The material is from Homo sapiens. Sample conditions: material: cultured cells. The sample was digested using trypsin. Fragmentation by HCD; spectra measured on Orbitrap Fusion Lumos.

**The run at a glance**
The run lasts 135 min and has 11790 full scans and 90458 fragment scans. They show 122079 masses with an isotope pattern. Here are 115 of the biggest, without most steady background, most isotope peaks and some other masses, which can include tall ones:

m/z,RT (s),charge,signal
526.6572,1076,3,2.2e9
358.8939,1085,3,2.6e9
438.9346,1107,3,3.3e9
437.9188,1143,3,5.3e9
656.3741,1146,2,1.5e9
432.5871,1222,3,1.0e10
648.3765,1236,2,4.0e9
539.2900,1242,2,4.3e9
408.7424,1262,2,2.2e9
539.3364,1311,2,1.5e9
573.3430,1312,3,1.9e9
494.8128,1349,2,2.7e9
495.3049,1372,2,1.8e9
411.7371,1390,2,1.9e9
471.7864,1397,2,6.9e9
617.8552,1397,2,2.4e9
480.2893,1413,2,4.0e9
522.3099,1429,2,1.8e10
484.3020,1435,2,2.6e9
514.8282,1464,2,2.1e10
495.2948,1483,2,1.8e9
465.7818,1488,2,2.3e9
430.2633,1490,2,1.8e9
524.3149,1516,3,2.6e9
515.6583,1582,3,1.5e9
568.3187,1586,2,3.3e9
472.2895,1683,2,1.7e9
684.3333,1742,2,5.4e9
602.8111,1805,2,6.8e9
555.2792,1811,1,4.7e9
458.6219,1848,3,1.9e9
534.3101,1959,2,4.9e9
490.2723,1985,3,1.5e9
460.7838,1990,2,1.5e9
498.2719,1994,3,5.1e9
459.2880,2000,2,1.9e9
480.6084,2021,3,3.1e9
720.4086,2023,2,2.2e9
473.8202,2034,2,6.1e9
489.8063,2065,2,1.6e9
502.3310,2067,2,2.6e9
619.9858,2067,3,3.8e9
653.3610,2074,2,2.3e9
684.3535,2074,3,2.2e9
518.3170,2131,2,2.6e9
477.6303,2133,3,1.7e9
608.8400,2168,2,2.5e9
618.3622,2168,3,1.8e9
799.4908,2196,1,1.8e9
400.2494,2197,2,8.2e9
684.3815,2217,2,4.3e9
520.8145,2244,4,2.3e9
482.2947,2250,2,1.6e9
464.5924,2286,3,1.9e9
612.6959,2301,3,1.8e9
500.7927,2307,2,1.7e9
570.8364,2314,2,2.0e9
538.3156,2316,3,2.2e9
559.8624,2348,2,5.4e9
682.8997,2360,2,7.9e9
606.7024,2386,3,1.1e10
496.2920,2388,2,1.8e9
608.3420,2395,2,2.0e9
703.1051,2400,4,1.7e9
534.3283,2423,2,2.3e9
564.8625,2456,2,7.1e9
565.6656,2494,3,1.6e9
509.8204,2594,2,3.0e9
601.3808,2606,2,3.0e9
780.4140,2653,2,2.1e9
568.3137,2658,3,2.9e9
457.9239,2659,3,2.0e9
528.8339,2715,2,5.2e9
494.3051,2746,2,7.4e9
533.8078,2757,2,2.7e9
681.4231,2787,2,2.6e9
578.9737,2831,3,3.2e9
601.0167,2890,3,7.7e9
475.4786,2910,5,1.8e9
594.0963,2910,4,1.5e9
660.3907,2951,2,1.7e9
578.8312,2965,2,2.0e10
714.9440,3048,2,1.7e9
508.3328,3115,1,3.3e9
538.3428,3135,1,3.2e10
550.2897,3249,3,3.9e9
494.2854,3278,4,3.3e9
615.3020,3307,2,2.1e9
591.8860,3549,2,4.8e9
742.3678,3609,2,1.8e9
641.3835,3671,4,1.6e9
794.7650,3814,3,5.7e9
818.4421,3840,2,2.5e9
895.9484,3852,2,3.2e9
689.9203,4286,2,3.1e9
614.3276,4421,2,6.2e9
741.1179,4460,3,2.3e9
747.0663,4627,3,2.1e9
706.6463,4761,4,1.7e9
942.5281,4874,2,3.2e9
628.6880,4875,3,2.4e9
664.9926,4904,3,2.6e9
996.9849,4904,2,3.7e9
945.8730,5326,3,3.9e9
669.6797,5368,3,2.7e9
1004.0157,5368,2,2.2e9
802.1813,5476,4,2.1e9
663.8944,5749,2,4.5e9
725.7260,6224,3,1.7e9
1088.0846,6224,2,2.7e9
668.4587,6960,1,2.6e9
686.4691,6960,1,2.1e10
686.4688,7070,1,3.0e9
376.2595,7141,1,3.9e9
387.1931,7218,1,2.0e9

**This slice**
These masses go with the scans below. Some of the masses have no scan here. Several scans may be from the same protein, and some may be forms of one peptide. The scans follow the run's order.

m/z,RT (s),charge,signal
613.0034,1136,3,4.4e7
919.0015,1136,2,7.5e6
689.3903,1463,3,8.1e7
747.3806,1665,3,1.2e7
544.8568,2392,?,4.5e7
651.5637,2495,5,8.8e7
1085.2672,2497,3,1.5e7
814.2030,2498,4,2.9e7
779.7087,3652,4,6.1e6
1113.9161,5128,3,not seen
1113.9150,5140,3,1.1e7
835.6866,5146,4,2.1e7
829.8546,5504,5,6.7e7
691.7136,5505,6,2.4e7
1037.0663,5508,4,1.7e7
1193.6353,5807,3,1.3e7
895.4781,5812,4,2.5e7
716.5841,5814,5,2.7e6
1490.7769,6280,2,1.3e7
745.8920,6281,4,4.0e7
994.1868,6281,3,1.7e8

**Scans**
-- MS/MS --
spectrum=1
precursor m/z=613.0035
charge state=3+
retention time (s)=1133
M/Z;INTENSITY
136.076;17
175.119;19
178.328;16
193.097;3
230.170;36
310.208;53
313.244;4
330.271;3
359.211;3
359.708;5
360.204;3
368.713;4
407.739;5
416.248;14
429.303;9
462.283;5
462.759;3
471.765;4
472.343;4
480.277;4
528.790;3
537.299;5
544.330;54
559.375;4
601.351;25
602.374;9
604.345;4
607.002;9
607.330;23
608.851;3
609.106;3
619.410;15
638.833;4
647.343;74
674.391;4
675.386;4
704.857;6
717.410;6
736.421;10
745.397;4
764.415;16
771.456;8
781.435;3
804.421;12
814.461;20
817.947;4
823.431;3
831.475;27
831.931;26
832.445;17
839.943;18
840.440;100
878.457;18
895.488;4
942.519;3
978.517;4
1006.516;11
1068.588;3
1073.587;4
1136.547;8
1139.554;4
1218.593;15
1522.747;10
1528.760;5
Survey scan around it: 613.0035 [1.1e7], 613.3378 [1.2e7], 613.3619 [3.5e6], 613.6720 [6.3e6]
Interpretation: K[+229.1629]ADGYNQPDSK[+229.1629]R
Posterior probability: 0.65
Next best: [+229.1629]-KADGYNQPDSK[+229.1629]R (prob. 0.30)
Localization is not certain.
Protein: Heterogeneous nuclear ribonucleoprotein Q (SYNCRIP, O60506) (or a close relative)
Peak assignments, taking the likeliest candidate: Imm-Y at 136.076, y1 at 175.119, intact tag at 230.170, y3^2+ at 310.208, a1 at 330.271, y4-NH3^2+ at 359.211, y5-NH3^2+ at 407.739, y5^2+ at 416.248, b2 at 429.303, y6-NH3^2+ at 471.765, y6^2+ at 480.277, y7-NH3^2+ at 528.790, y7^2+ at 537.299, b3 at 544.330, b4 at 601.351, p-H2O^3+ at 607.002, p-NH3^3+ at 607.330, y3 at 619.410, y9-NH3^2+ at 638.833, y9^2+ at 647.343, y10^2+ at 704.857, y4-NH3 at 717.410, a5 at 736.421, b5 at 764.415, y5-NH3 at 814.461, b11-NH3^2+ at 823.431, b6 at 878.457, y6-NH3 at 942.519, a7 at 978.517, b7 at 1006.516, y7 at 1073.587, b9 at 1218.593

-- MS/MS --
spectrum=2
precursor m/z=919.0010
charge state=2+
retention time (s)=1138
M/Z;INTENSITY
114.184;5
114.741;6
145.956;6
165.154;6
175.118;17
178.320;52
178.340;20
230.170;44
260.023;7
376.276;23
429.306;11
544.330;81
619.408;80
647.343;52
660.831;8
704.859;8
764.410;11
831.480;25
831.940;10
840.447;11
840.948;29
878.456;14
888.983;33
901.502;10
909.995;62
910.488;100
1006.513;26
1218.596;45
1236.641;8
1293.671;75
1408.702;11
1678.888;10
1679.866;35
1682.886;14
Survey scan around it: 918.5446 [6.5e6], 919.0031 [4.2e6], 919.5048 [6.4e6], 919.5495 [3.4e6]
Interpretation: [+229.1629]-KADGYNQPDSK[+229.1629]R
Posterior probability: 0.80
Next best: K[+229.1629]ADGYNQPDSK[+229.1629]R (prob. 0.10)
Localization is not certain.
Protein: Heterogeneous nuclear ribonucleoprotein Q (SYNCRIP, O60506) (or a close relative)
Peak assignments, taking the likeliest candidate: y1 at 175.118, intact tag at 230.170, b2 at 429.306, b3 at 544.330, y3 at 619.408, y9^2+ at 647.343, y10^2+ at 704.859, b5 at 764.410, y5 at 831.480, b11^2+ at 831.940, b6 at 878.456, p-H2O^2+ at 909.995, p-NH3^2+ at 910.488, b7 at 1006.513, b9 at 1218.596, y8 at 1236.641, y9 at 1293.671, y10 at 1408.702

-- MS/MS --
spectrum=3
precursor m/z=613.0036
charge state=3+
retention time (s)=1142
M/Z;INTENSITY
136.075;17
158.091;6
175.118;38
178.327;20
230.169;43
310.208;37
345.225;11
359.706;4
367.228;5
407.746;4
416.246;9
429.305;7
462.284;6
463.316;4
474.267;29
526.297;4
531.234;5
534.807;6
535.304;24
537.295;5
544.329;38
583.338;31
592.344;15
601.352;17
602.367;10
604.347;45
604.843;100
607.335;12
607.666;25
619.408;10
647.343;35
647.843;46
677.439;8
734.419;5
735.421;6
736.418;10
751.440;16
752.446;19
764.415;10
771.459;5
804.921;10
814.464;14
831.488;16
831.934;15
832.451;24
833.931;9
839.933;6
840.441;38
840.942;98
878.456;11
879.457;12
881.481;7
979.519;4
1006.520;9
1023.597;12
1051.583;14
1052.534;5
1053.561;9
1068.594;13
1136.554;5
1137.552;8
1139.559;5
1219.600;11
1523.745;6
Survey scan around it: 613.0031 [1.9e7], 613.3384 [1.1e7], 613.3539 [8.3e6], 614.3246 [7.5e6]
Interpretation: K[+229.1629]ADGYNQPDSK[+229.1629]R
Posterior probability: 0.80
Next best: [+229.1629]-KADGYNQPDSK[+229.1629]R (prob. 0.10)
Localization is not certain.
Protein: Heterogeneous nuclear ribonucleoprotein Q (SYNCRIP, O60506) (or a close relative)
Peak assignments, taking the likeliest candidate: Imm-Y at 136.075, y1-NH3 at 158.091, y1 at 175.118, intact tag at 230.169, y3^2+ at 310.208, y5^2+ at 416.246, b2 at 429.305, y7^2+ at 537.295, b3 at 544.329, b4-H2O at 583.338, b4 at 601.352, p-NH3^3+ at 607.335, y3 at 619.408, y9^2+ at 647.343, y9^2+ isotope at 647.843, a5 at 736.418, b5 at 764.415, y5-NH3 at 814.464, y5 at 831.488, b11^2+ at 831.934, b6 at 878.456, b6 isotope at 879.457, b7 at 1006.520

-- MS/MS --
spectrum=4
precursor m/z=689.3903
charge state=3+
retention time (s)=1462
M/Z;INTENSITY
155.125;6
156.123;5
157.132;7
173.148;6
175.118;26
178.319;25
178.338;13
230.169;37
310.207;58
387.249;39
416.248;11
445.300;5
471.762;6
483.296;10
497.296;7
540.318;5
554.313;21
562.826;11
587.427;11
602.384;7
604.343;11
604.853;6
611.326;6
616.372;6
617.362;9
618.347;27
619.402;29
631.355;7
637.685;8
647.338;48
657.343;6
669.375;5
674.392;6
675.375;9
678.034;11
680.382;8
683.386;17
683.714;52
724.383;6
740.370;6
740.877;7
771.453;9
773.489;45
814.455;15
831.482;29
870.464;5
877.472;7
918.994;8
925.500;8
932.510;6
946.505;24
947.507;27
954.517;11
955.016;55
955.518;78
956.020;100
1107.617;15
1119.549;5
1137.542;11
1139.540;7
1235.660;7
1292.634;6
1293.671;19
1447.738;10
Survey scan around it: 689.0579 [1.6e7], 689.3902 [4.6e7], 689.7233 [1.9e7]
Interpretation: [+229.1629]-K[+229.1629]ADGYNQPDSK[+229.1629]R
Posterior probability: 0.99
Next best: none close
Protein: Heterogeneous nuclear ribonucleoprotein Q (SYNCRIP, O60506) (or a close relative)
Peak assignments: y1 at 175.118, intact tag at 230.169, y3^2+ at 310.207, b3^2+ at 387.249, y5^2+ at 416.248, y6-NH3^2+ at 471.762, b5^2+ at 497.296, b6^2+ at 554.313, b1 at 587.427, y3-NH3 at 602.384, b7^2+ at 618.347, y3 at 619.402, y9^2+ at 647.338, p-H2O^3+ at 683.386, p-NH3^3+ at 683.714, b9^2+ at 724.383, y11^2+ at 740.370, y11^2+ isotope at 740.877, b3 at 773.489, y5-NH3 at 814.455, y5 at 831.482, b6 at 1107.617, b7 at 1235.660, y9 at 1293.671, b9 at 1447.738

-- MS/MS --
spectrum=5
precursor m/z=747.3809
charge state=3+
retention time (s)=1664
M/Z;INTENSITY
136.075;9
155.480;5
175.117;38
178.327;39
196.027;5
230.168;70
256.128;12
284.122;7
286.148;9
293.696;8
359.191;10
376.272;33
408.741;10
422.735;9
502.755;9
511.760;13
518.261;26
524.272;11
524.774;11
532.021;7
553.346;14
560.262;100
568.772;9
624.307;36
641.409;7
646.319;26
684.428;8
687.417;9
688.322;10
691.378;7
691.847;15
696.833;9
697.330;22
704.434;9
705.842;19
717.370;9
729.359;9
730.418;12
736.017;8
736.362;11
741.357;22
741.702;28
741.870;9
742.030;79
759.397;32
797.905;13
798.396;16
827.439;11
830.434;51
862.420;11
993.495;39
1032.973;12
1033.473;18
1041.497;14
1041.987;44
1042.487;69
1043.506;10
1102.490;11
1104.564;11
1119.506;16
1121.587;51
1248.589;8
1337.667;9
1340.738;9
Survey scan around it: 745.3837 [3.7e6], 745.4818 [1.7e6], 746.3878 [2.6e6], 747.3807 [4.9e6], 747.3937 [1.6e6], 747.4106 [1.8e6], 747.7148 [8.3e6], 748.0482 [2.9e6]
Interpretation: ISREEC[+57.0215]DK[+229.1629]YALQSQQR
Posterior probability: 0.90
Next best: none close
Protein: 3-ketoacyl-CoA thiolase, mitochondrial (ACAA2, P42765)
Peak assignments: Imm-Y at 136.075, y1 at 175.117, intact tag at 230.168, y2-NH3 at 286.148, y4 at 518.261, b8^2+ at 624.307, y5 at 646.319, b9-H2O^2+ at 696.833, b9-NH3^2+ at 697.330, b9^2+ at 705.842, b10^2+ at 741.357, p-NH3^3+ at 741.702, y6 at 759.397, b11^2+ at 797.905, y7 at 830.434, y8 at 993.495

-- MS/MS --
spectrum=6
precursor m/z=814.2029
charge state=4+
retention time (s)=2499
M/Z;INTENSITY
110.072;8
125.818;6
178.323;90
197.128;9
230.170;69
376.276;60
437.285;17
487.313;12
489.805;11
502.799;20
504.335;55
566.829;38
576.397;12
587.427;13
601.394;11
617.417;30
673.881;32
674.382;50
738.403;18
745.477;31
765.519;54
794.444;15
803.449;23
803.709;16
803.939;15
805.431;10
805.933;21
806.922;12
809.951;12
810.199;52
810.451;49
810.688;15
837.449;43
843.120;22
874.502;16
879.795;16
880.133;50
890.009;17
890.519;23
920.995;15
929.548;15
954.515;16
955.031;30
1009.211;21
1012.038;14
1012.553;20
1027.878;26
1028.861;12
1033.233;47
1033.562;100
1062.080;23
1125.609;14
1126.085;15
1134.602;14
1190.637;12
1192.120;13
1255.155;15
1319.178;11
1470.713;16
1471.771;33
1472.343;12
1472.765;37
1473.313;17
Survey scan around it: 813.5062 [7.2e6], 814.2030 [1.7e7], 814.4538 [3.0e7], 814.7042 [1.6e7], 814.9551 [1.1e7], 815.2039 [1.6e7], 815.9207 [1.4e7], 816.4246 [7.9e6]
Interpretation: [+229.1629]-GK[+229.1629]QTMQVDEHARPQTTLEQLQK[+229.1629]
Posterior probability: 0.98
Next best: none close
Protein: 3-ketoacyl-CoA thiolase, mitochondrial (ACAA2, P42765)
Peak assignments: Imm-H at 110.072, intact tag at 230.170, y1 at 376.276, b4^2+ at 437.285, y2-NH3 at 487.313, b5^2+ at 502.799, y2 at 504.335, b6^2+ at 566.829, y3 at 617.417, b8^2+ at 673.881, b8^2+ isotope at 674.382, b9^2+ at 738.403, y4 at 745.477, b10^2+ at 806.922, p-NH3^4+ at 809.951, b19^3+ at 879.795, b19^3+ isotope at 880.133, y13^2+ at 890.009, y13^2+ isotope at 890.519, y14^2+ at 954.515, y15^2+ at 1012.038, y17^2+ at 1125.609, b17^2+ at 1190.637, b18^2+ at 1255.155, b19^2+ at 1319.178

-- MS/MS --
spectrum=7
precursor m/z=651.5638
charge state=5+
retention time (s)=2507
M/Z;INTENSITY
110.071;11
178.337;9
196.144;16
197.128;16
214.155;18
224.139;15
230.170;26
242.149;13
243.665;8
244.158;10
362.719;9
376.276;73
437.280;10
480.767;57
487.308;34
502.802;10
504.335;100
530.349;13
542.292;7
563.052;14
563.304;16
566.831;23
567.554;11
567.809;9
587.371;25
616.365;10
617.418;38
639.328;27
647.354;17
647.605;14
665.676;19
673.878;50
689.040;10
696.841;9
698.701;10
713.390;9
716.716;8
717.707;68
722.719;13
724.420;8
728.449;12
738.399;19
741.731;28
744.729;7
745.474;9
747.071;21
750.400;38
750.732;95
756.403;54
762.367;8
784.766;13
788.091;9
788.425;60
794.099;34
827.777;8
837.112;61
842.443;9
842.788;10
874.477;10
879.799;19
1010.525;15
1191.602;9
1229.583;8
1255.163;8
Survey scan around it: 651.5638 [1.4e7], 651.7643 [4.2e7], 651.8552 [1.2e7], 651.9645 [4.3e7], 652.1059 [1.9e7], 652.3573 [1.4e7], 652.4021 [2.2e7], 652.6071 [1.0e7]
Same neutral mass as scan 6, at another charge and at about the same time. Recurring here: scan 6's b8^2+, b9^2+, b18^2+, b19^3+, y1, y2, y3 and y4.
Interpretation: [+229.1629]-GK[+229.1629]QTMQVDEHARPQTTLEQLQK[+229.1629]
Posterior probability: 0.99
Next best: none close
Protein: 3-ketoacyl-CoA thiolase, mitochondrial (ACAA2, P42765)
Peak assignments: Imm-H at 110.071, QL-CO internal at 214.155, intact tag at 230.170, QL internal at 242.149, y2-NH3^2+ at 244.158, y1 at 376.276, b4^2+ at 437.280, y2-NH3 at 487.308, b5^2+ at 502.802, y2 at 504.335, b6^2+ at 566.831, K[+229.1629]QT internal at 587.371, b7^2+ at 616.365, y3 at 617.418, b8^2+ at 673.878, b14^3+ at 689.040, b15^3+ at 722.719, y4-NH3 at 728.449, b9^2+ at 738.399, y4 at 745.474, y17^3+ at 750.732, b16^3+ at 756.403, b17^3+ at 794.099, b18^3+ at 837.112, b11^2+ at 842.443, b19^3+ at 879.799, b18^2+ at 1255.163

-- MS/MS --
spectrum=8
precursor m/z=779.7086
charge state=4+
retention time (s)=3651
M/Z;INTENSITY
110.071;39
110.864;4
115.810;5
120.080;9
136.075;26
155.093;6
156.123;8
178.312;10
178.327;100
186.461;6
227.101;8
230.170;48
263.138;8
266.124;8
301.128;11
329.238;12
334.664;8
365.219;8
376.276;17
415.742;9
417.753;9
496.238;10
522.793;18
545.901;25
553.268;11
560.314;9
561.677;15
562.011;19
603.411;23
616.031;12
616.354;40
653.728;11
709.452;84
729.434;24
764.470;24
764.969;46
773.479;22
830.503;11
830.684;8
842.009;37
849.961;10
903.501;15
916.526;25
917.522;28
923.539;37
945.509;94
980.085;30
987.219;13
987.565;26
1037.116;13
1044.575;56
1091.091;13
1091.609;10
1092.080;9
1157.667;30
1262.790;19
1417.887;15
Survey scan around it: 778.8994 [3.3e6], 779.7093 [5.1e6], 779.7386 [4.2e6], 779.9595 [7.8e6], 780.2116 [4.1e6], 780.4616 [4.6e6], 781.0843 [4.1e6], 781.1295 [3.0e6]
Interpretation: [+229.1629]-VTEGLTDVILYHQPDDK[+229.1629]K[+229.1629]K[+229.1629]
Posterior probability: 0.99
Next best: none close
Protein: Heterogeneous nuclear ribonucleoprotein Q (SYNCRIP, O60506)
Peak assignments: Imm-H at 110.071, Imm-Y at 136.075, intact tag at 230.170, HQ internal at 266.124, YH internal at 301.128, b1 at 329.238, y1 at 376.276, y3^2+ at 545.901, y8^3+ at 561.677, y8^3+ isotope at 562.011, y4^2+ at 603.411, y9^3+ at 616.031, b4 at 616.354, y10^3+ at 653.728, y6^2+ at 709.452, b5 at 729.434, y7-H2O^2+ at 764.470, y7-NH3^2+ at 764.969, y7^2+ at 773.479, y8^2+ at 842.009, b13^2+ at 849.961, y9^2+ at 923.539, b7 at 945.509, y10^2+ at 980.085, b8 at 1044.575, b9 at 1157.667, y6 at 1417.887

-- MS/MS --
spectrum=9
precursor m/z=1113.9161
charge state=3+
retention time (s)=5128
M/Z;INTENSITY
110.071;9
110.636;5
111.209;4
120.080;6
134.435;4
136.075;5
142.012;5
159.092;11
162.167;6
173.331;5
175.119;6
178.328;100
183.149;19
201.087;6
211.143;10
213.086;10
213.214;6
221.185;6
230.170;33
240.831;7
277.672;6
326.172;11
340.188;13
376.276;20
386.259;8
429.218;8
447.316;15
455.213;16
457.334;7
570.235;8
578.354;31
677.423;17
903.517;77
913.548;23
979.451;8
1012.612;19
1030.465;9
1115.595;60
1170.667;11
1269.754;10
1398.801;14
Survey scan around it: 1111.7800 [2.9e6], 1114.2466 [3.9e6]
Interpretation: VK[+229.1629]VWGNVGTVEWADPIEDPDPEVMAK[+229.1629]
Posterior probability: 0.90
Next best: none close
Protein: Heterogeneous nuclear ribonucleoprotein Q (SYNCRIP, O60506)
Peak assignments: Imm-W at 159.092, PI-CO internal at 183.149, PI internal at 211.143, DP internal at 213.086, intact tag at 230.170, DPI internal at 326.172, PIE internal at 340.188, y1 at 376.276, y2 at 447.316, DPIE internal at 455.213, b2 at 457.334, y3 at 578.354, y4 at 677.423, y6 at 903.517, b6 at 913.548, b7 at 1012.612, y8 at 1115.595, b10 at 1269.754, b11 at 1398.801

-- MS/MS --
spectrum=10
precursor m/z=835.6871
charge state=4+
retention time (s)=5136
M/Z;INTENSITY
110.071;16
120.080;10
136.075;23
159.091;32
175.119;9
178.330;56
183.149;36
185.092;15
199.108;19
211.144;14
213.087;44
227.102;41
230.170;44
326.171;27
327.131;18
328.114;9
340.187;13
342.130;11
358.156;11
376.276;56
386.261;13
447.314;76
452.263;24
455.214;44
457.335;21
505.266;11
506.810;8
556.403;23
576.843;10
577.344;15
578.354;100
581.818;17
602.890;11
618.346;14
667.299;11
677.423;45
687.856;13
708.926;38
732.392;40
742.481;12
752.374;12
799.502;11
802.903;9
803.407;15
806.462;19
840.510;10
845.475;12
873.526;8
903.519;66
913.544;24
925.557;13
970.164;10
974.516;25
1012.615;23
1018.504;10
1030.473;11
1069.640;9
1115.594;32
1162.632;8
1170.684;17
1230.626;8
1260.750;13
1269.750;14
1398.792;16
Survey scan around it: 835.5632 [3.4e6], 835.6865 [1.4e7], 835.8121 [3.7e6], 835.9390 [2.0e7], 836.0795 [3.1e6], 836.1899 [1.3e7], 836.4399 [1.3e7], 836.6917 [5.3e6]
Same neutral mass as scan 9, in a different charge state and at about the same time. Shared peaks include scan 9's b10, b11, y1, y2, y3, y4, y6 and y8.
Interpretation: VK[+229.1629]VWGNVGTVEWADPIEDPDPEVMAK[+229.1629]
Posterior probability: 0.99
Next best: none close
Protein: Heterogeneous nuclear ribonucleoprotein Q (SYNCRIP, O60506)
Peak assignments: Imm-W at 159.091, PI-CO internal at 183.149, DP-CO internal at 185.092, PE-CO internal at 199.108, PI internal at 211.144, DP internal at 213.087, PE internal at 227.102, intact tag at 230.170, DPI internal at 326.171, DPD internal at 328.114, PIE internal at 340.187, EDP internal at 342.130, y1 at 376.276, y2 at 447.314, y6^2+ at 452.263, DPIE internal at 455.214, b2 at 457.335, b7^2+ at 506.810, b3 at 556.403, b9-H2O^2+ at 576.843, y3 at 578.354, PIEDPD internal at 667.299, y4 at 677.423, b4 at 742.481, b5 at 799.502, y5 at 806.462, y6 at 903.519, b6 at 913.544, b7 at 1012.615, b8 at 1069.640, y8 at 1115.594, b9 at 1170.684, y9 at 1230.626, b10 at 1269.750, b11 at 1398.792

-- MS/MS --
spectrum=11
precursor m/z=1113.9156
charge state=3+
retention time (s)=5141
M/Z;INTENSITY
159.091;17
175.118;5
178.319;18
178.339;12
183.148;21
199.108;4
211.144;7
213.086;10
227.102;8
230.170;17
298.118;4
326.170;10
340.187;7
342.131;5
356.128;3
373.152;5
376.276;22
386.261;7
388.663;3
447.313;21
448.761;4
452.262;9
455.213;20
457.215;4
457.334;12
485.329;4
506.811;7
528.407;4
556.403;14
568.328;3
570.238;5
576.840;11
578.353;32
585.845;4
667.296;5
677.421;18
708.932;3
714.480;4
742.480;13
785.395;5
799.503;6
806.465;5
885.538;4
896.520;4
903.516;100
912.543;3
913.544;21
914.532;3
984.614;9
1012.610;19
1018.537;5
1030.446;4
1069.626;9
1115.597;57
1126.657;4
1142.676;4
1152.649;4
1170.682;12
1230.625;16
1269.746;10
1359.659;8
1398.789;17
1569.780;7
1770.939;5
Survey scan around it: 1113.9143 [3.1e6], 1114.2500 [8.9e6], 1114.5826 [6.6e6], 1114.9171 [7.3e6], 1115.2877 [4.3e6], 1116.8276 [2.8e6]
Same precursor as scan 9 and at about the same time. Shared peaks include that scan's b10, b11, y1, y2, y3, y4, y6 and y8.
Interpretation: VK[+229.1629]VWGNVGTVEWADPIEDPDPEVMAK[+229.1629]
Posterior probability: 0.99
Next best: none close
Protein: Heterogeneous nuclear ribonucleoprotein Q (SYNCRIP, O60506)
Peak assignments: Imm-W at 159.091, PI-CO internal at 183.148, PE-CO internal at 199.108, PI internal at 211.144, DP internal at 213.086, PE internal at 227.102, intact tag at 230.170, DPI internal at 326.170, PIE internal at 340.187, EDP internal at 342.131, WAD internal at 373.152, y1 at 376.276, y2 at 447.313, b6-NH3^2+ at 448.761, y6^2+ at 452.262, DPIE internal at 455.213, VWGN internal at 457.215, b2 at 457.334, b7^2+ at 506.811, a3 at 528.407, b3 at 556.403, b9-H2O^2+ at 576.840, y3 at 578.353, b9^2+ at 585.845, PIEDPD internal at 667.296, y4 at 677.421, b4 at 742.480, b5 at 799.503, y5 at 806.465, b6-NH3 at 896.520, y6 at 903.516, b6 at 913.544, a7 at 984.614, b7 at 1012.610, y7 at 1018.537, b8 at 1069.626, y8 at 1115.597, b9 at 1170.682, y9 at 1230.625, b10 at 1269.746, y10 at 1359.659, b11 at 1398.789, b14 at 1770.939

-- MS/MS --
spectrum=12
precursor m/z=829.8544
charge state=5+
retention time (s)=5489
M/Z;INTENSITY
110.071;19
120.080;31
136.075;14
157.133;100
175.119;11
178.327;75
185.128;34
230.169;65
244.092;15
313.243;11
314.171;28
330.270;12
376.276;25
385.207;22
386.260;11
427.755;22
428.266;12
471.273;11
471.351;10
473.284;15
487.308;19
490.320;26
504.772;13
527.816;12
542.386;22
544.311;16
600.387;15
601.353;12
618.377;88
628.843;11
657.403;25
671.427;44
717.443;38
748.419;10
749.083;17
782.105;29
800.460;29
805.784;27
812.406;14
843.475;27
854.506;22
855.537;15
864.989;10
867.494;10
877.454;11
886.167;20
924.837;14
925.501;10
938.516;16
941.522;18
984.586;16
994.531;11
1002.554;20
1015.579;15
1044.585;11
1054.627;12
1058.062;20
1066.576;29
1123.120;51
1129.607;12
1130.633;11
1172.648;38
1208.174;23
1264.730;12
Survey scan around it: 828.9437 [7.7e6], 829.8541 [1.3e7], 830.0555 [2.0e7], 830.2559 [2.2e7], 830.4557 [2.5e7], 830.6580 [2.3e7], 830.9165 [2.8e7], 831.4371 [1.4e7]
Interpretation: AIEALK[+229.1629]EFNEDGALAVLQQFK[+229.1629]DSDLSHVQNK[+229.1629]
Posterior probability: 0.99
Next best: none close
Protein: Heterogeneous nuclear ribonucleoprotein Q (SYNCRIP, O60506)
Peak assignments: Imm-H at 110.071, Imm-F at 120.080, a2 at 157.133, b2 at 185.128, intact tag at 230.169, NE internal at 244.092, b3 at 314.171, y1 at 376.276, b4 at 385.207, y5^2+ at 427.755, y6^2+ at 471.273, LK[+229.1629] internal at 471.351, y2-NH3 at 473.284, K[+229.1629]E internal at 487.308, y2 at 490.320, y7^2+ at 527.816, ALK[+229.1629] internal at 542.386, LK[+229.1629]E internal at 600.387, y3-NH3 at 601.353, y3 at 618.377, y9^2+ at 628.843, EALK[+229.1629] internal at 671.427, y4 at 717.443, K[+229.1629]EFN internal at 748.419, y15^3+ at 749.083, y16^3+ at 782.105, y17^3+ at 805.784, y18^3+ at 843.475, y5 at 854.506, b6 at 855.537, y11^2+ at 864.989, y20^3+ at 886.167, y12^2+ at 938.516, y6 at 941.522, b7 at 984.586, y13^2+ at 1002.554, y7 at 1054.627, y14-NH3^2+ at 1058.062, y14^2+ at 1066.576, y15^2+ at 1123.120, y16^2+ at 1172.648, y17^2+ at 1208.174, y18^2+ at 1264.730

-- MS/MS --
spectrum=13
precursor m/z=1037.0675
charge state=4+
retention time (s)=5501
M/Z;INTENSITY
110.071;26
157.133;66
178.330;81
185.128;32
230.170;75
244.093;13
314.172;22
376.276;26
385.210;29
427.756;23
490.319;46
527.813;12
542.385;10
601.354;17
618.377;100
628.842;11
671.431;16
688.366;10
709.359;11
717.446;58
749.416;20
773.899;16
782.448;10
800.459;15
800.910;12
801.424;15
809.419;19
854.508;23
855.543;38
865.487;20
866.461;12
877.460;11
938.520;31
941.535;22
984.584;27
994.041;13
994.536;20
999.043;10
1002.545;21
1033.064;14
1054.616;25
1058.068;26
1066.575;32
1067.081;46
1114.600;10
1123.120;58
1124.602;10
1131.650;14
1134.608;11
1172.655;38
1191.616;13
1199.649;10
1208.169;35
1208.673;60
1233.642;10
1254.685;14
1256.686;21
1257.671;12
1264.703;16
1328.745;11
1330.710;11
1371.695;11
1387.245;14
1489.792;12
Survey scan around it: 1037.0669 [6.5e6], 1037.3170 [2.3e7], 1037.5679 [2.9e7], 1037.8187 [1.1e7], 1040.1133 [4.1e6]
Same neutral mass as scan 12, at another charge and at about the same time. Shared peaks include scan 12's y9^2+, y12^2+, y13^2+, y14^2+, y15^2+, y16^2+, y17^2+ and y18^2+.
Interpretation: AIEALK[+229.1629]EFNEDGALAVLQQFK[+229.1629]DSDLSHVQNK[+229.1629]
Posterior probability: 0.99
Next best: none close
Protein: Heterogeneous nuclear ribonucleoprotein Q (SYNCRIP, O60506)
Peak assignments: Imm-H at 110.071, a2 at 157.133, b2 at 185.128, intact tag at 230.170, NE internal at 244.093, b3 at 314.172, y1 at 376.276, b4 at 385.210, y5^2+ at 427.756, y2 at 490.319, y7^2+ at 527.813, ALK[+229.1629] internal at 542.385, y3-NH3 at 601.354, y3 at 618.377, y9^2+ at 628.842, EALK[+229.1629] internal at 671.431, y4 at 717.446, b12^2+ at 773.899, b13-NH3^2+ at 800.910, b13^2+ at 809.419, y5 at 854.508, b6 at 855.543, y12^2+ at 938.520, y6 at 941.535, b7 at 984.584, y13-NH3^2+ at 994.041, y13-NH3^2+ isotope at 994.536, b17-NH3^2+ at 999.043, y13^2+ at 1002.545, y7 at 1054.616, y14-NH3^2+ at 1058.068, y14^2+ at 1066.575, y14^2+ isotope at 1067.081, y15-NH3^2+ at 1114.600, y15^2+ at 1123.120, b8 at 1131.650, y16^2+ at 1172.655, y17-NH3^2+ at 1199.649, y17^2+ at 1208.169, y17^2+ isotope at 1208.673, y9 at 1256.686, y18^2+ at 1264.703, y20^2+ at 1328.745, y10 at 1371.695, b11 at 1489.792

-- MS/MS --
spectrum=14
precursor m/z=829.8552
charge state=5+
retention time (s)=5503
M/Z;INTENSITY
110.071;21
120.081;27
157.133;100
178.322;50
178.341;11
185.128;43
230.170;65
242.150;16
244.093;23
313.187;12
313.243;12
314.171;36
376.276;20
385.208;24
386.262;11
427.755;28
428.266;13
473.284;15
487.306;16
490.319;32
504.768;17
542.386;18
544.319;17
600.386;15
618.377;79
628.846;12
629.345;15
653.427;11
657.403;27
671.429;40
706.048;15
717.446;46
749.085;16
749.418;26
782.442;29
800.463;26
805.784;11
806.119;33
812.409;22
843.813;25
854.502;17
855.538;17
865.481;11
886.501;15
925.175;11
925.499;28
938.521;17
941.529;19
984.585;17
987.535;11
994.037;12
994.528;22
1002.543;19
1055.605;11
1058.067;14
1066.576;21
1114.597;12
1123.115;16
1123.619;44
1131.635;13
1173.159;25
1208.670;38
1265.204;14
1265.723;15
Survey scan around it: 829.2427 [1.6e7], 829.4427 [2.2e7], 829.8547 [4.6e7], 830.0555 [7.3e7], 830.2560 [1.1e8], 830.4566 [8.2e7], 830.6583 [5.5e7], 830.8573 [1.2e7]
The same neutral mass as scan 13, at another charge and at about the same time. The peaks in common include that scan's y5, y5^2+, y6, y9^2+, y12^2+, y13^2+, y14^2+ and y15^2+.
Interpretation: AIEALK[+229.1629]EFNEDGALAVLQQFK[+229.1629]DSDLSHVQNK[+229.1629]
Posterior probability: 0.99
Next best: none close
Protein: Heterogeneous nuclear ribonucleoprotein Q (SYNCRIP, O60506)
Peak assignments: Imm-H at 110.071, Imm-F at 120.081, a2 at 157.133, b2 at 185.128, intact tag at 230.170, LQ internal at 242.150, NE internal at 244.093, GALA internal at 313.187, b3 at 314.171, y1 at 376.276, b4 at 385.208, y5^2+ at 427.755, K[+229.1629]E internal at 487.306, y2 at 490.319, ALK[+229.1629] internal at 542.386, y3 at 618.377, y9^2+ at 628.846, y9^2+ isotope at 629.345, EALK[+229.1629] internal at 671.429, y4 at 717.446, y15^3+ at 749.085, y15^3+ isotope at 749.418, y17^3+ at 805.784, y5 at 854.502, y12^2+ at 938.521, y6 at 941.529, b7 at 984.585, y13-NH3^2+ at 994.037, y13^2+ at 1002.543, y14-NH3^2+ at 1058.067, y14^2+ at 1066.576, y15-NH3^2+ at 1114.597, y15^2+ at 1123.115

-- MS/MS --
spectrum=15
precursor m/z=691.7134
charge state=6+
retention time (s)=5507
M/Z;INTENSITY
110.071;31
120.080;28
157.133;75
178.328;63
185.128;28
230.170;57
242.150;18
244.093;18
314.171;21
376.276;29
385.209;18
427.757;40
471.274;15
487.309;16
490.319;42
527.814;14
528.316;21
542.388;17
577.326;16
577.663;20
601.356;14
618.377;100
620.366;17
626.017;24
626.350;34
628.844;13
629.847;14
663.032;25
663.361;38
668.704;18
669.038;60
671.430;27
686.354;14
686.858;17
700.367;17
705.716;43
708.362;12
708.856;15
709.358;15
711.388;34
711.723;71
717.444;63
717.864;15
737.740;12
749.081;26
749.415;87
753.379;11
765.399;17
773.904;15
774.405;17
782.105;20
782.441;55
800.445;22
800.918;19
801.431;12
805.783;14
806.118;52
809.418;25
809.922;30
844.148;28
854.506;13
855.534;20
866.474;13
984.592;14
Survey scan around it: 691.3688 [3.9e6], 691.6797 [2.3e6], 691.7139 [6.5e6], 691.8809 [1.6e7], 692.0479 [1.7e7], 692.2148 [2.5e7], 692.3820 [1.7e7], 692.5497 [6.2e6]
Same neutral mass as scan 12, in a different charge state and at about the same time. Recurring here: scan 12's y5, y5^2+, y6^2+, y7^2+, y9^2+, y15^3+, y16^3+ and y17^3+.
Interpretation: AIEALK[+229.1629]EFNEDGALAVLQQFK[+229.1629]DSDLSHVQNK[+229.1629]
Posterior probability: 0.99
Next best: none close
Protein: Heterogeneous nuclear ribonucleoprotein Q (SYNCRIP, O60506)
Peak assignments: Imm-H at 110.071, Imm-F at 120.080, a2 at 157.133, b2 at 185.128, intact tag at 230.170, LQ internal at 242.150, NE internal at 244.093, b3 at 314.171, y1 at 376.276, b4 at 385.209, y5^2+ at 427.757, y6^2+ at 471.274, K[+229.1629]E internal at 487.309, y2 at 490.319, y7^2+ at 527.814, ALK[+229.1629] internal at 542.388, y3-NH3 at 601.356, y3 at 618.377, y12^3+ at 626.017, y12^3+ isotope at 626.350, y9^2+ at 628.844, y13^3+ at 668.704, EALK[+229.1629] internal at 671.430, y10^2+ at 686.354, y10^2+ isotope at 686.858, y14^3+ at 711.388, y14^3+ isotope at 711.723, y4 at 717.444, y15^3+ at 749.081, b12^2+ at 773.904, b12^2+ isotope at 774.405, y16^3+ at 782.105, y16^3+ isotope at 782.441, y17^3+ at 805.783, b13^2+ at 809.418, b13^2+ isotope at 809.922, y5 at 854.506, b7 at 984.592

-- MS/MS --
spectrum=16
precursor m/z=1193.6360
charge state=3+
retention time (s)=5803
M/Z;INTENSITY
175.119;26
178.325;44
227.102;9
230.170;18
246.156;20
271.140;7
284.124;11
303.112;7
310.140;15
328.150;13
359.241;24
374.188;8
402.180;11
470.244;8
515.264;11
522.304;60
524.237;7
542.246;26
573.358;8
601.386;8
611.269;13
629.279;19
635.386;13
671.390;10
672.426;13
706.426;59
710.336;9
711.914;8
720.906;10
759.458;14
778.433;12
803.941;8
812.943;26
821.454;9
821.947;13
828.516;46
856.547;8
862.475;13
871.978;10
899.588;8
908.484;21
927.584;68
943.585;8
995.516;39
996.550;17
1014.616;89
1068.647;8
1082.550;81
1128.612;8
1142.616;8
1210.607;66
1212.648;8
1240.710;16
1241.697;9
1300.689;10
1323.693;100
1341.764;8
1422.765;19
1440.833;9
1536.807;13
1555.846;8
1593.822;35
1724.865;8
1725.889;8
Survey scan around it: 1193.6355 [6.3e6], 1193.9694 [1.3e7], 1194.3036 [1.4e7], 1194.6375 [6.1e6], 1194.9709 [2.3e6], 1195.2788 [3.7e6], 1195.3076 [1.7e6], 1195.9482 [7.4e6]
Interpretation: AALSAGK[+229.1629]VSPETVDSVIMGNVLQSSSDAIYLAR
Posterior probability: 0.99
Next best: none close
Protein: 3-ketoacyl-CoA thiolase, mitochondrial (ACAA2, P42765)
Peak assignments: y1 at 175.119, PE internal at 227.102, intact tag at 230.170, y2 at 246.156, GNV internal at 271.140, MGN internal at 303.112, PET-H2O internal at 310.140, PET internal at 328.150, y3 at 359.241, MGNV internal at 402.180, y4 at 522.304, PETVD internal at 542.246, SAGK[+229.1629] internal at 573.358, GK[+229.1629]VS internal at 601.386, PETVDS internal at 629.279, y5 at 635.386, b12^2+ at 671.390, y6 at 706.426, b13-H2O^2+ at 711.914, b14^2+ at 778.433, b15-H2O^2+ at 812.943, y7 at 821.454, b15^2+ at 821.947, b7 at 828.516, b16-H2O^2+ at 862.475, a8 at 899.588, y8 at 908.484, b8 at 927.584, y9 at 995.516, b9 at 1014.616, y10 at 1082.550, b21^2+ at 1128.612, y11 at 1210.607, b11 at 1240.710, y12 at 1323.693, b12 at 1341.764, y13 at 1422.765, b13 at 1440.833, y14 at 1536.807, b14 at 1555.846, y15 at 1593.822, y16 at 1724.865

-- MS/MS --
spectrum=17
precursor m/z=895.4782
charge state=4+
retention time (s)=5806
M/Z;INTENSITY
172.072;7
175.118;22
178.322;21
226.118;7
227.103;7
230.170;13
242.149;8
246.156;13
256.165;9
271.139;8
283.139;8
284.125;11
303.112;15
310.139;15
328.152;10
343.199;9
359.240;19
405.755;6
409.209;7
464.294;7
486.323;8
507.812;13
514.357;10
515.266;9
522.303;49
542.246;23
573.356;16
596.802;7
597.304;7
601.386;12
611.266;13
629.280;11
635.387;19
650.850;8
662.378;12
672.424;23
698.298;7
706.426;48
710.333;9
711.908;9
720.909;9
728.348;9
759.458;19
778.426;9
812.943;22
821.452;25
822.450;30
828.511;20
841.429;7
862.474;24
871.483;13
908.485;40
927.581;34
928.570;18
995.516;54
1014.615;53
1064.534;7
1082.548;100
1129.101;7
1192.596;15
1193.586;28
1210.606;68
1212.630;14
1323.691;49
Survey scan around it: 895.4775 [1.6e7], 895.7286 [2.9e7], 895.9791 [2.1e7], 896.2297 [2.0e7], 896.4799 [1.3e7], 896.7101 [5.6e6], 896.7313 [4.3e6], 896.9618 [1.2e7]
The same neutral mass as scan 16, at another charge and at about the same time. Shared peaks include scan 16's y5, y6, y7, y8, y9, y10, y11 and y12.
Interpretation: AALSAGK[+229.1629]VSPETVDSVIMGNVLQSSSDAIYLAR
Posterior probability: 0.99
Next best: none close
Protein: 3-ketoacyl-CoA thiolase, mitochondrial (ACAA2, P42765)
Peak assignments: GN internal at 172.072, y1 at 175.118, PE internal at 227.103, intact tag at 230.170, LQ internal at 242.149, y2 at 246.156, b3 at 256.165, GNV internal at 271.139, MGN internal at 303.112, PET-H2O internal at 310.139, PET internal at 328.152, b4 at 343.199, y3 at 359.240, b7-H2O^2+ at 405.755, b8^2+ at 464.294, AGK[+229.1629] internal at 486.323, b9^2+ at 507.812, GK[+229.1629]V internal at 514.357, y4 at 522.303, PETVD internal at 542.246, SAGK[+229.1629] internal at 573.356, y11-H2O^2+ at 596.802, y11-H2O^2+ isotope at 597.304, GK[+229.1629]VS internal at 601.386, PETVDS internal at 629.280, y5 at 635.387, b12-H2O^2+ at 662.378, y6 at 706.426, b13-H2O^2+ at 711.908, b14^2+ at 778.426, b15-H2O^2+ at 812.943, y7 at 821.452, b7 at 828.511, b16-H2O^2+ at 862.474, b16^2+ at 871.483, y8 at 908.485, b8 at 927.581, y9 at 995.516, b9 at 1014.615, y10-H2O at 1064.534, y10 at 1082.548, y11-H2O at 1192.596, y11-NH3 at 1193.586, y11 at 1210.606, y12 at 1323.691

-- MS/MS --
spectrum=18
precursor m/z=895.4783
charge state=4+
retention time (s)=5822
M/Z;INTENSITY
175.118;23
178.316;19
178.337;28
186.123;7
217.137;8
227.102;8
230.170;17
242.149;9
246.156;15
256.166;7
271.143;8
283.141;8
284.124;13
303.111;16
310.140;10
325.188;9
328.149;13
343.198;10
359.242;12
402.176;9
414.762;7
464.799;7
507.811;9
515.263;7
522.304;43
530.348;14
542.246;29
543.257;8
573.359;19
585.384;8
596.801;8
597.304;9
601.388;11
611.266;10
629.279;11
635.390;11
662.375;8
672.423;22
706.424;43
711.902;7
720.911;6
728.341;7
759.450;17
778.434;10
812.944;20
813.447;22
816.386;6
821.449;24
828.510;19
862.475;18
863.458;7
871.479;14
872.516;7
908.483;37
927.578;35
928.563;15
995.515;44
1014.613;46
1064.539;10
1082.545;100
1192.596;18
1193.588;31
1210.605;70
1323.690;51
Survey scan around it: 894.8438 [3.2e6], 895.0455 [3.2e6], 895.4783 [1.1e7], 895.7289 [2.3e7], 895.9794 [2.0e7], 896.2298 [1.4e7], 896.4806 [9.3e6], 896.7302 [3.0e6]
The same precursor as scan 17 and at about the same time. Shared peaks include that scan's y5, y6, y7, y8, y9, y10, y11 and y12.
Interpretation: AALSAGK[+229.1629]VSPETVDSVIMGNVLQSSSDAIYLAR
Posterior probability: 0.99
Next best: none close
Protein: 3-ketoacyl-CoA thiolase, mitochondrial (ACAA2, P42765)
Peak assignments: y1 at 175.118, PE internal at 227.102, intact tag at 230.170, LQ internal at 242.149, y2 at 246.156, b3 at 256.166, MGN internal at 303.111, PET-H2O internal at 310.140, b4-H2O at 325.188, PET internal at 328.149, b4 at 343.198, y3 at 359.242, b7^2+ at 414.762, b9^2+ at 507.811, y4 at 522.304, PETVD internal at 542.246, SAGK[+229.1629] internal at 573.359, y11-H2O^2+ at 596.801, y11-H2O^2+ isotope at 597.304, GK[+229.1629]VS internal at 601.388, PETVDS internal at 629.279, y5 at 635.390, b12-H2O^2+ at 662.375, y6 at 706.424, b13^2+ at 720.911, b14^2+ at 778.434, b15-H2O^2+ at 812.944, b15-H2O^2+ isotope at 813.447, y7 at 821.449, b7 at 828.510, b16-H2O^2+ at 862.475, b16^2+ at 871.479, y8 at 908.483, b8 at 927.578, y9 at 995.515, b9 at 1014.613, y10-H2O at 1064.539, y10 at 1082.545, y11-H2O at 1192.596, y11-NH3 at 1193.588, y11 at 1210.605, y12 at 1323.690

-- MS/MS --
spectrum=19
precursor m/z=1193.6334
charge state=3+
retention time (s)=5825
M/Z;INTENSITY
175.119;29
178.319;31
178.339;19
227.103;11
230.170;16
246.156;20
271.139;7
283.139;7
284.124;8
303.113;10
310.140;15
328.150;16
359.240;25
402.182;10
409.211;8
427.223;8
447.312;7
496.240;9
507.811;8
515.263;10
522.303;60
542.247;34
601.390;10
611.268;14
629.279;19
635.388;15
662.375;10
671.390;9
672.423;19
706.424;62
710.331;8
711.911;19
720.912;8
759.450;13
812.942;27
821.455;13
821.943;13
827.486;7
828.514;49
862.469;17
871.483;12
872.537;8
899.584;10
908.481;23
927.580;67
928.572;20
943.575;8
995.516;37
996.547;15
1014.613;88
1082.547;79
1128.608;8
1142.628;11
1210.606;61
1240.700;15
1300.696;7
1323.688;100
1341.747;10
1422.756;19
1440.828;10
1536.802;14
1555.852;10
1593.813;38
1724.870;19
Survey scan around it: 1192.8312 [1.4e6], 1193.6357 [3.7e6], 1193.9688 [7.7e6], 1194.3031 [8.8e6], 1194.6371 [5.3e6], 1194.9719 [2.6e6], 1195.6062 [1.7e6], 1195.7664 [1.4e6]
Same neutral mass as scan 17, at another charge and at about the same time. Shared peaks include scan 17's y5, y6, y7, y8, y9, y10, y11 and y12.
Interpretation: AALSAGK[+229.1629]VSPETVDSVIMGNVLQSSSDAIYLAR
Posterior probability: 0.99
Next best: none close
Protein: 3-ketoacyl-CoA thiolase, mitochondrial (ACAA2, P42765)
Peak assignments: y1 at 175.119, PE internal at 227.103, intact tag at 230.170, y2 at 246.156, GNV internal at 271.139, MGN internal at 303.113, PET-H2O internal at 310.140, PET internal at 328.150, y3 at 359.240, MGNV internal at 402.182, b9^2+ at 507.811, y4 at 522.303, PETVD internal at 542.247, GK[+229.1629]VS internal at 601.390, PETVDS internal at 629.279, y5 at 635.388, b12-H2O^2+ at 662.375, y6 at 706.424, b13-H2O^2+ at 711.911, b13^2+ at 720.912, b15-H2O^2+ at 812.942, y7 at 821.455, b15^2+ at 821.943, b7 at 828.514, b16-H2O^2+ at 862.469, b16^2+ at 871.483, a8 at 899.584, y8 at 908.481, b8 at 927.580, y9 at 995.516, b9 at 1014.613, y10 at 1082.547, b21^2+ at 1128.608, y11 at 1210.606, b11 at 1240.700, y12 at 1323.688, b12 at 1341.747, y13 at 1422.756, b13 at 1440.828, y14 at 1536.802, b14 at 1555.852, y15 at 1593.813, y16 at 1724.870

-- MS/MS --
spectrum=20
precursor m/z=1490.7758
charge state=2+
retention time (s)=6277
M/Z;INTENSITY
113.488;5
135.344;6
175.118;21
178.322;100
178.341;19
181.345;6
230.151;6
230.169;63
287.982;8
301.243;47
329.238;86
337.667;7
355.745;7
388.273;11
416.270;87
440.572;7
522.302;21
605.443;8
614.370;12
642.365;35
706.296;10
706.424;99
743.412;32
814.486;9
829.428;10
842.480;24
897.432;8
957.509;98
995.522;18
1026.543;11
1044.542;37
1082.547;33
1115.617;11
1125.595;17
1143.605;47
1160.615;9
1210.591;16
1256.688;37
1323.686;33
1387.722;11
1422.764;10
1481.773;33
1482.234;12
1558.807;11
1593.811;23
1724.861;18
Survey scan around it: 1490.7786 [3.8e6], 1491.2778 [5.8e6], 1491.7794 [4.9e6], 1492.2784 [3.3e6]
Against scan 19, this peptide measures about 598.34 Da lighter. Shared peaks include scan 19's y6, y9, y10, y11, y12, y13, y15 and y16. Shifted by that mass: scan 19's b8 to 329.238 (b1 here), b9 to 416.270 (b2 here), b11 to 642.365 (b4 here), b12 to 743.412 (b5 here), b13 to 842.480 (b6 here).
Interpretation: [+229.1629]-VSPETVDSVIMGNVLQSSSDAIYLAR
Posterior probability: 0.99
Next best: none close
Protein: 3-ketoacyl-CoA thiolase, mitochondrial (ACAA2, P42765)
Peak assignments: y1 at 175.118, intact tag at 230.169, a1 at 301.243, b1 at 329.238, a2 at 388.273, b2 at 416.270, y4 at 522.302, a4 at 614.370, b4 at 642.365, y6 at 706.424, b5 at 743.412, a6 at 814.486, b6 at 842.480, b7 at 957.509, y9 at 995.522, b8 at 1044.542, y10 at 1082.547, a9 at 1115.617, b9-H2O at 1125.595, b9 at 1143.605, y11 at 1210.591, b10 at 1256.688, y12 at 1323.686, b11 at 1387.722, y13 at 1422.764, p-H2O^2+ at 1481.773, b13 at 1558.807, y15 at 1593.811, y16 at 1724.861

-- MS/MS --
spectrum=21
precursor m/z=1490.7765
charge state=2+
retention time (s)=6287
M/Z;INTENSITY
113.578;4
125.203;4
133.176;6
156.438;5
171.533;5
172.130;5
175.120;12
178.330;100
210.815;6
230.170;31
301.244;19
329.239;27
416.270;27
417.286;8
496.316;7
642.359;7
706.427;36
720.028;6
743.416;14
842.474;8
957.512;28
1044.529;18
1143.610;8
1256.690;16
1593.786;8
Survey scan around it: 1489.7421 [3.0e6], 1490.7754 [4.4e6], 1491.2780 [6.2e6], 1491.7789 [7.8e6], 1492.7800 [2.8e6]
The same precursor as scan 20 and at about the same time. Shared peaks include scan 20's b5, b6, b7, b8, b9, b10, y1 and y6.
Interpretation: [+229.1629]-VSPETVDSVIMGNVLQSSSDAIYLAR
Posterior probability: 0.90
Next best: none close
Protein: 3-ketoacyl-CoA thiolase, mitochondrial (ACAA2, P42765)
Peak assignments: y1 at 175.120, intact tag at 230.170, a1 at 301.244, b1 at 329.239, b2 at 416.270, b4 at 642.359, y6 at 706.427, b5 at 743.416, b6 at 842.474, b7 at 957.512, b8 at 1044.529, b9 at 1143.610, b10 at 1256.690

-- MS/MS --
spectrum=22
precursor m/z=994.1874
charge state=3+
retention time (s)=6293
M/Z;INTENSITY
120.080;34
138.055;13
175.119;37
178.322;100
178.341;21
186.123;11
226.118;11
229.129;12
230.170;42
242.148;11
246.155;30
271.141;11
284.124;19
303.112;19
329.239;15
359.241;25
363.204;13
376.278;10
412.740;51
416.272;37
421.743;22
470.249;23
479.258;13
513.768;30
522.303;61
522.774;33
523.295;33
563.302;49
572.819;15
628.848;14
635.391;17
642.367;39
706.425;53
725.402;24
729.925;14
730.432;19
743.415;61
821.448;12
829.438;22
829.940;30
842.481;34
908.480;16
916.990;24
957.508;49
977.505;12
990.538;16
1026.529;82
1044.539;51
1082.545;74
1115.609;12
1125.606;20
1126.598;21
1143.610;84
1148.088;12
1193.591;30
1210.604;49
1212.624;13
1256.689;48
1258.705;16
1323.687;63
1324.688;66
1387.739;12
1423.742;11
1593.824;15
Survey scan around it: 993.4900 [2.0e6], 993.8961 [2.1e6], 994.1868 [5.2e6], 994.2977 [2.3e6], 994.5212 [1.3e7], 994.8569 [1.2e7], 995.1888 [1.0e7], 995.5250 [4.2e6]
The same neutral mass as scan 21, at another charge and at about the same time. The peaks in common include that scan's b5, b6, b7, b8, b9, b10, y1 and y6.
Interpretation: [+229.1629]-VSPETVDSVIMGNVLQSSSDAIYLAR
Posterior probability: 0.99
Next best: none close
Protein: 3-ketoacyl-CoA thiolase, mitochondrial (ACAA2, P42765)
Peak assignments: y1 at 175.119, y2-NH3 at 229.129, intact tag at 230.170, LQ internal at 242.148, y2 at 246.155, GNV internal at 271.141, MGN internal at 303.112, b1 at 329.239, y3 at 359.241, b2 at 416.272, y4 at 522.303, y5 at 635.391, b4 at 642.367, y6 at 706.425, b5-H2O at 725.402, b5 at 743.415, y7 at 821.448, b6 at 842.481, y8 at 908.480, b7 at 957.508, y9-H2O at 977.505, b8-H2O at 1026.529, b8 at 1044.539, y10 at 1082.545, a9 at 1115.609, b9-H2O at 1125.606, b9 at 1143.610, y11-NH3 at 1193.591, y11 at 1210.604, b10 at 1256.689, y12 at 1323.687, y12 isotope at 1324.688, b11 at 1387.739, y15 at 1593.824

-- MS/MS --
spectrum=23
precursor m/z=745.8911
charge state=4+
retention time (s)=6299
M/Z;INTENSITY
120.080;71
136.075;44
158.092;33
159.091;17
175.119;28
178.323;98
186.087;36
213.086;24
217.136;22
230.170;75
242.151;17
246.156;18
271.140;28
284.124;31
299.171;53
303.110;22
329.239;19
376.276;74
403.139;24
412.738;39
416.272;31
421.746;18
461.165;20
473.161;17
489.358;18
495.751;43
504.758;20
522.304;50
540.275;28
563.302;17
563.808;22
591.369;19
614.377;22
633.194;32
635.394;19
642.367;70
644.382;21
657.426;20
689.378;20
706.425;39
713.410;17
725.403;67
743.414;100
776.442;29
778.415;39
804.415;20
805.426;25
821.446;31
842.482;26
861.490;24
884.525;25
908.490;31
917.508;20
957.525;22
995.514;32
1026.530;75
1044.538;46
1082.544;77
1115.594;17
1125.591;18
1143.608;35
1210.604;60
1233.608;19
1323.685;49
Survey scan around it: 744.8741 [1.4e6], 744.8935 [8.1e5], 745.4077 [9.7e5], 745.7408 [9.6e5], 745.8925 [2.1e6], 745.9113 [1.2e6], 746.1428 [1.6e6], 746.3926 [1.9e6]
Same neutral mass as scan 20, in a different charge state and at about the same time. The peaks in common include that scan's b9, y1, y4, y6, y9, y10, y11 and y12.
Interpretation: [+229.1629]-VSPETVDSVIMGNVLQSSSDAIYLAR
Posterior probability: 0.99
Next best: none close
Protein: 3-ketoacyl-CoA thiolase, mitochondrial (ACAA2, P42765)
Peak assignments: Imm-Y at 136.075, y1-NH3 at 158.092, y1 at 175.119, intact tag at 230.170, LQ internal at 242.151, y2 at 246.156, GNV internal at 271.140, MGN internal at 303.110, b1 at 329.239, b2 at 416.272, y4 at 522.304, y5 at 635.394, b4 at 642.367, y6 at 706.425, b5-H2O at 725.403, b5 at 743.414, y7-NH3 at 804.415, y7 at 821.446, b6 at 842.482, y8 at 908.490, y9 at 995.514, b8-H2O at 1026.530, b8 at 1044.538, y10 at 1082.544, b9-H2O at 1125.591, b9 at 1143.608, y11 at 1210.604, y12 at 1323.685

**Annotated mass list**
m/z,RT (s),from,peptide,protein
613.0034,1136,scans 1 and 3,K[+229.1629]ADGYNQPDSK[+229.1629]R (site uncertain),SYNCRIP (or a close relative)
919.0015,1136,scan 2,[+229.1629]-KADGYNQPDSK[+229.1629]R (site uncertain),SYNCRIP (or a close relative)
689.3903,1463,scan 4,[+229.1629]-K[+229.1629]ADGYNQPDSK[+229.1629]R,SYNCRIP (or a close relative)
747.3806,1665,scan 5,ISREEC[+57.0215]DK[+229.1629]YALQSQQR,ACAA2
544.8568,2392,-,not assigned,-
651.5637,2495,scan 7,[+229.1629]-GK[+229.1629]QTMQVDEHARPQTTLEQLQK[+229.1629],ACAA2
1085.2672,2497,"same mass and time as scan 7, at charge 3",[+229.1629]-GK[+229.1629]QTMQVDEHARPQTTLEQLQK[+229.1629],ACAA2
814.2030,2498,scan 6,[+229.1629]-GK[+229.1629]QTMQVDEHARPQTTLEQLQK[+229.1629],ACAA2
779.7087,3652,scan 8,[+229.1629]-VTEGLTDVILYHQPDDK[+229.1629]K[+229.1629]K[+229.1629],SYNCRIP
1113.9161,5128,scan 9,VK[+229.1629]VWGNVGTVEWADPIEDPDPEVMAK[+229.1629],SYNCRIP
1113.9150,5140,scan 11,VK[+229.1629]VWGNVGTVEWADPIEDPDPEVMAK[+229.1629],SYNCRIP
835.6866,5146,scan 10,VK[+229.1629]VWGNVGTVEWADPIEDPDPEVMAK[+229.1629],SYNCRIP
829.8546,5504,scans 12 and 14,AIEALK[+229.1629]EFNEDGALAVLQQFK[+229.1629]DSDLSHVQNK[+229.1629],SYNCRIP
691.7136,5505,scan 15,AIEALK[+229.1629]EFNEDGALAVLQQFK[+229.1629]DSDLSHVQNK[+229.1629],SYNCRIP
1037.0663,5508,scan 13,AIEALK[+229.1629]EFNEDGALAVLQQFK[+229.1629]DSDLSHVQNK[+229.1629],SYNCRIP
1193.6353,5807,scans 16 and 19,AALSAGK[+229.1629]VSPETVDSVIMGNVLQSSSDAIYLAR,ACAA2
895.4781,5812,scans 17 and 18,AALSAGK[+229.1629]VSPETVDSVIMGNVLQSSSDAIYLAR,ACAA2
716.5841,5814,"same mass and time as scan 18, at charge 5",AALSAGK[+229.1629]VSPETVDSVIMGNVLQSSSDAIYLAR,ACAA2
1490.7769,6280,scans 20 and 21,[+229.1629]-VSPETVDSVIMGNVLQSSSDAIYLAR,ACAA2
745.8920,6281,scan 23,[+229.1629]-VSPETVDSVIMGNVLQSSSDAIYLAR,ACAA2
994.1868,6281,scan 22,[+229.1629]-VSPETVDSVIMGNVLQSSSDAIYLAR,ACAA2

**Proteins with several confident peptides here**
- Scans 1, 2, 3, 4, 8, 9, 10, 11, 12, 13, 14 and 15: 4 peptides of Heterogeneous nuclear ribonucleoprotein Q (SYNCRIP, O60506). These scans cover residues 61-91, 266-284, 311-336 and 566-577 of its 623 residues. 1 of the peptides could also come from a close relative.
- Scans 5, 6, 7, 16, 17, 18, 19, 20, 21, 22 and 23: 4 peptides of 3-ketoacyl-CoA thiolase, mitochondrial (ACAA2, P42765). These scans cover residues 39-71, 174-189 and 213-234 of its 397 residues.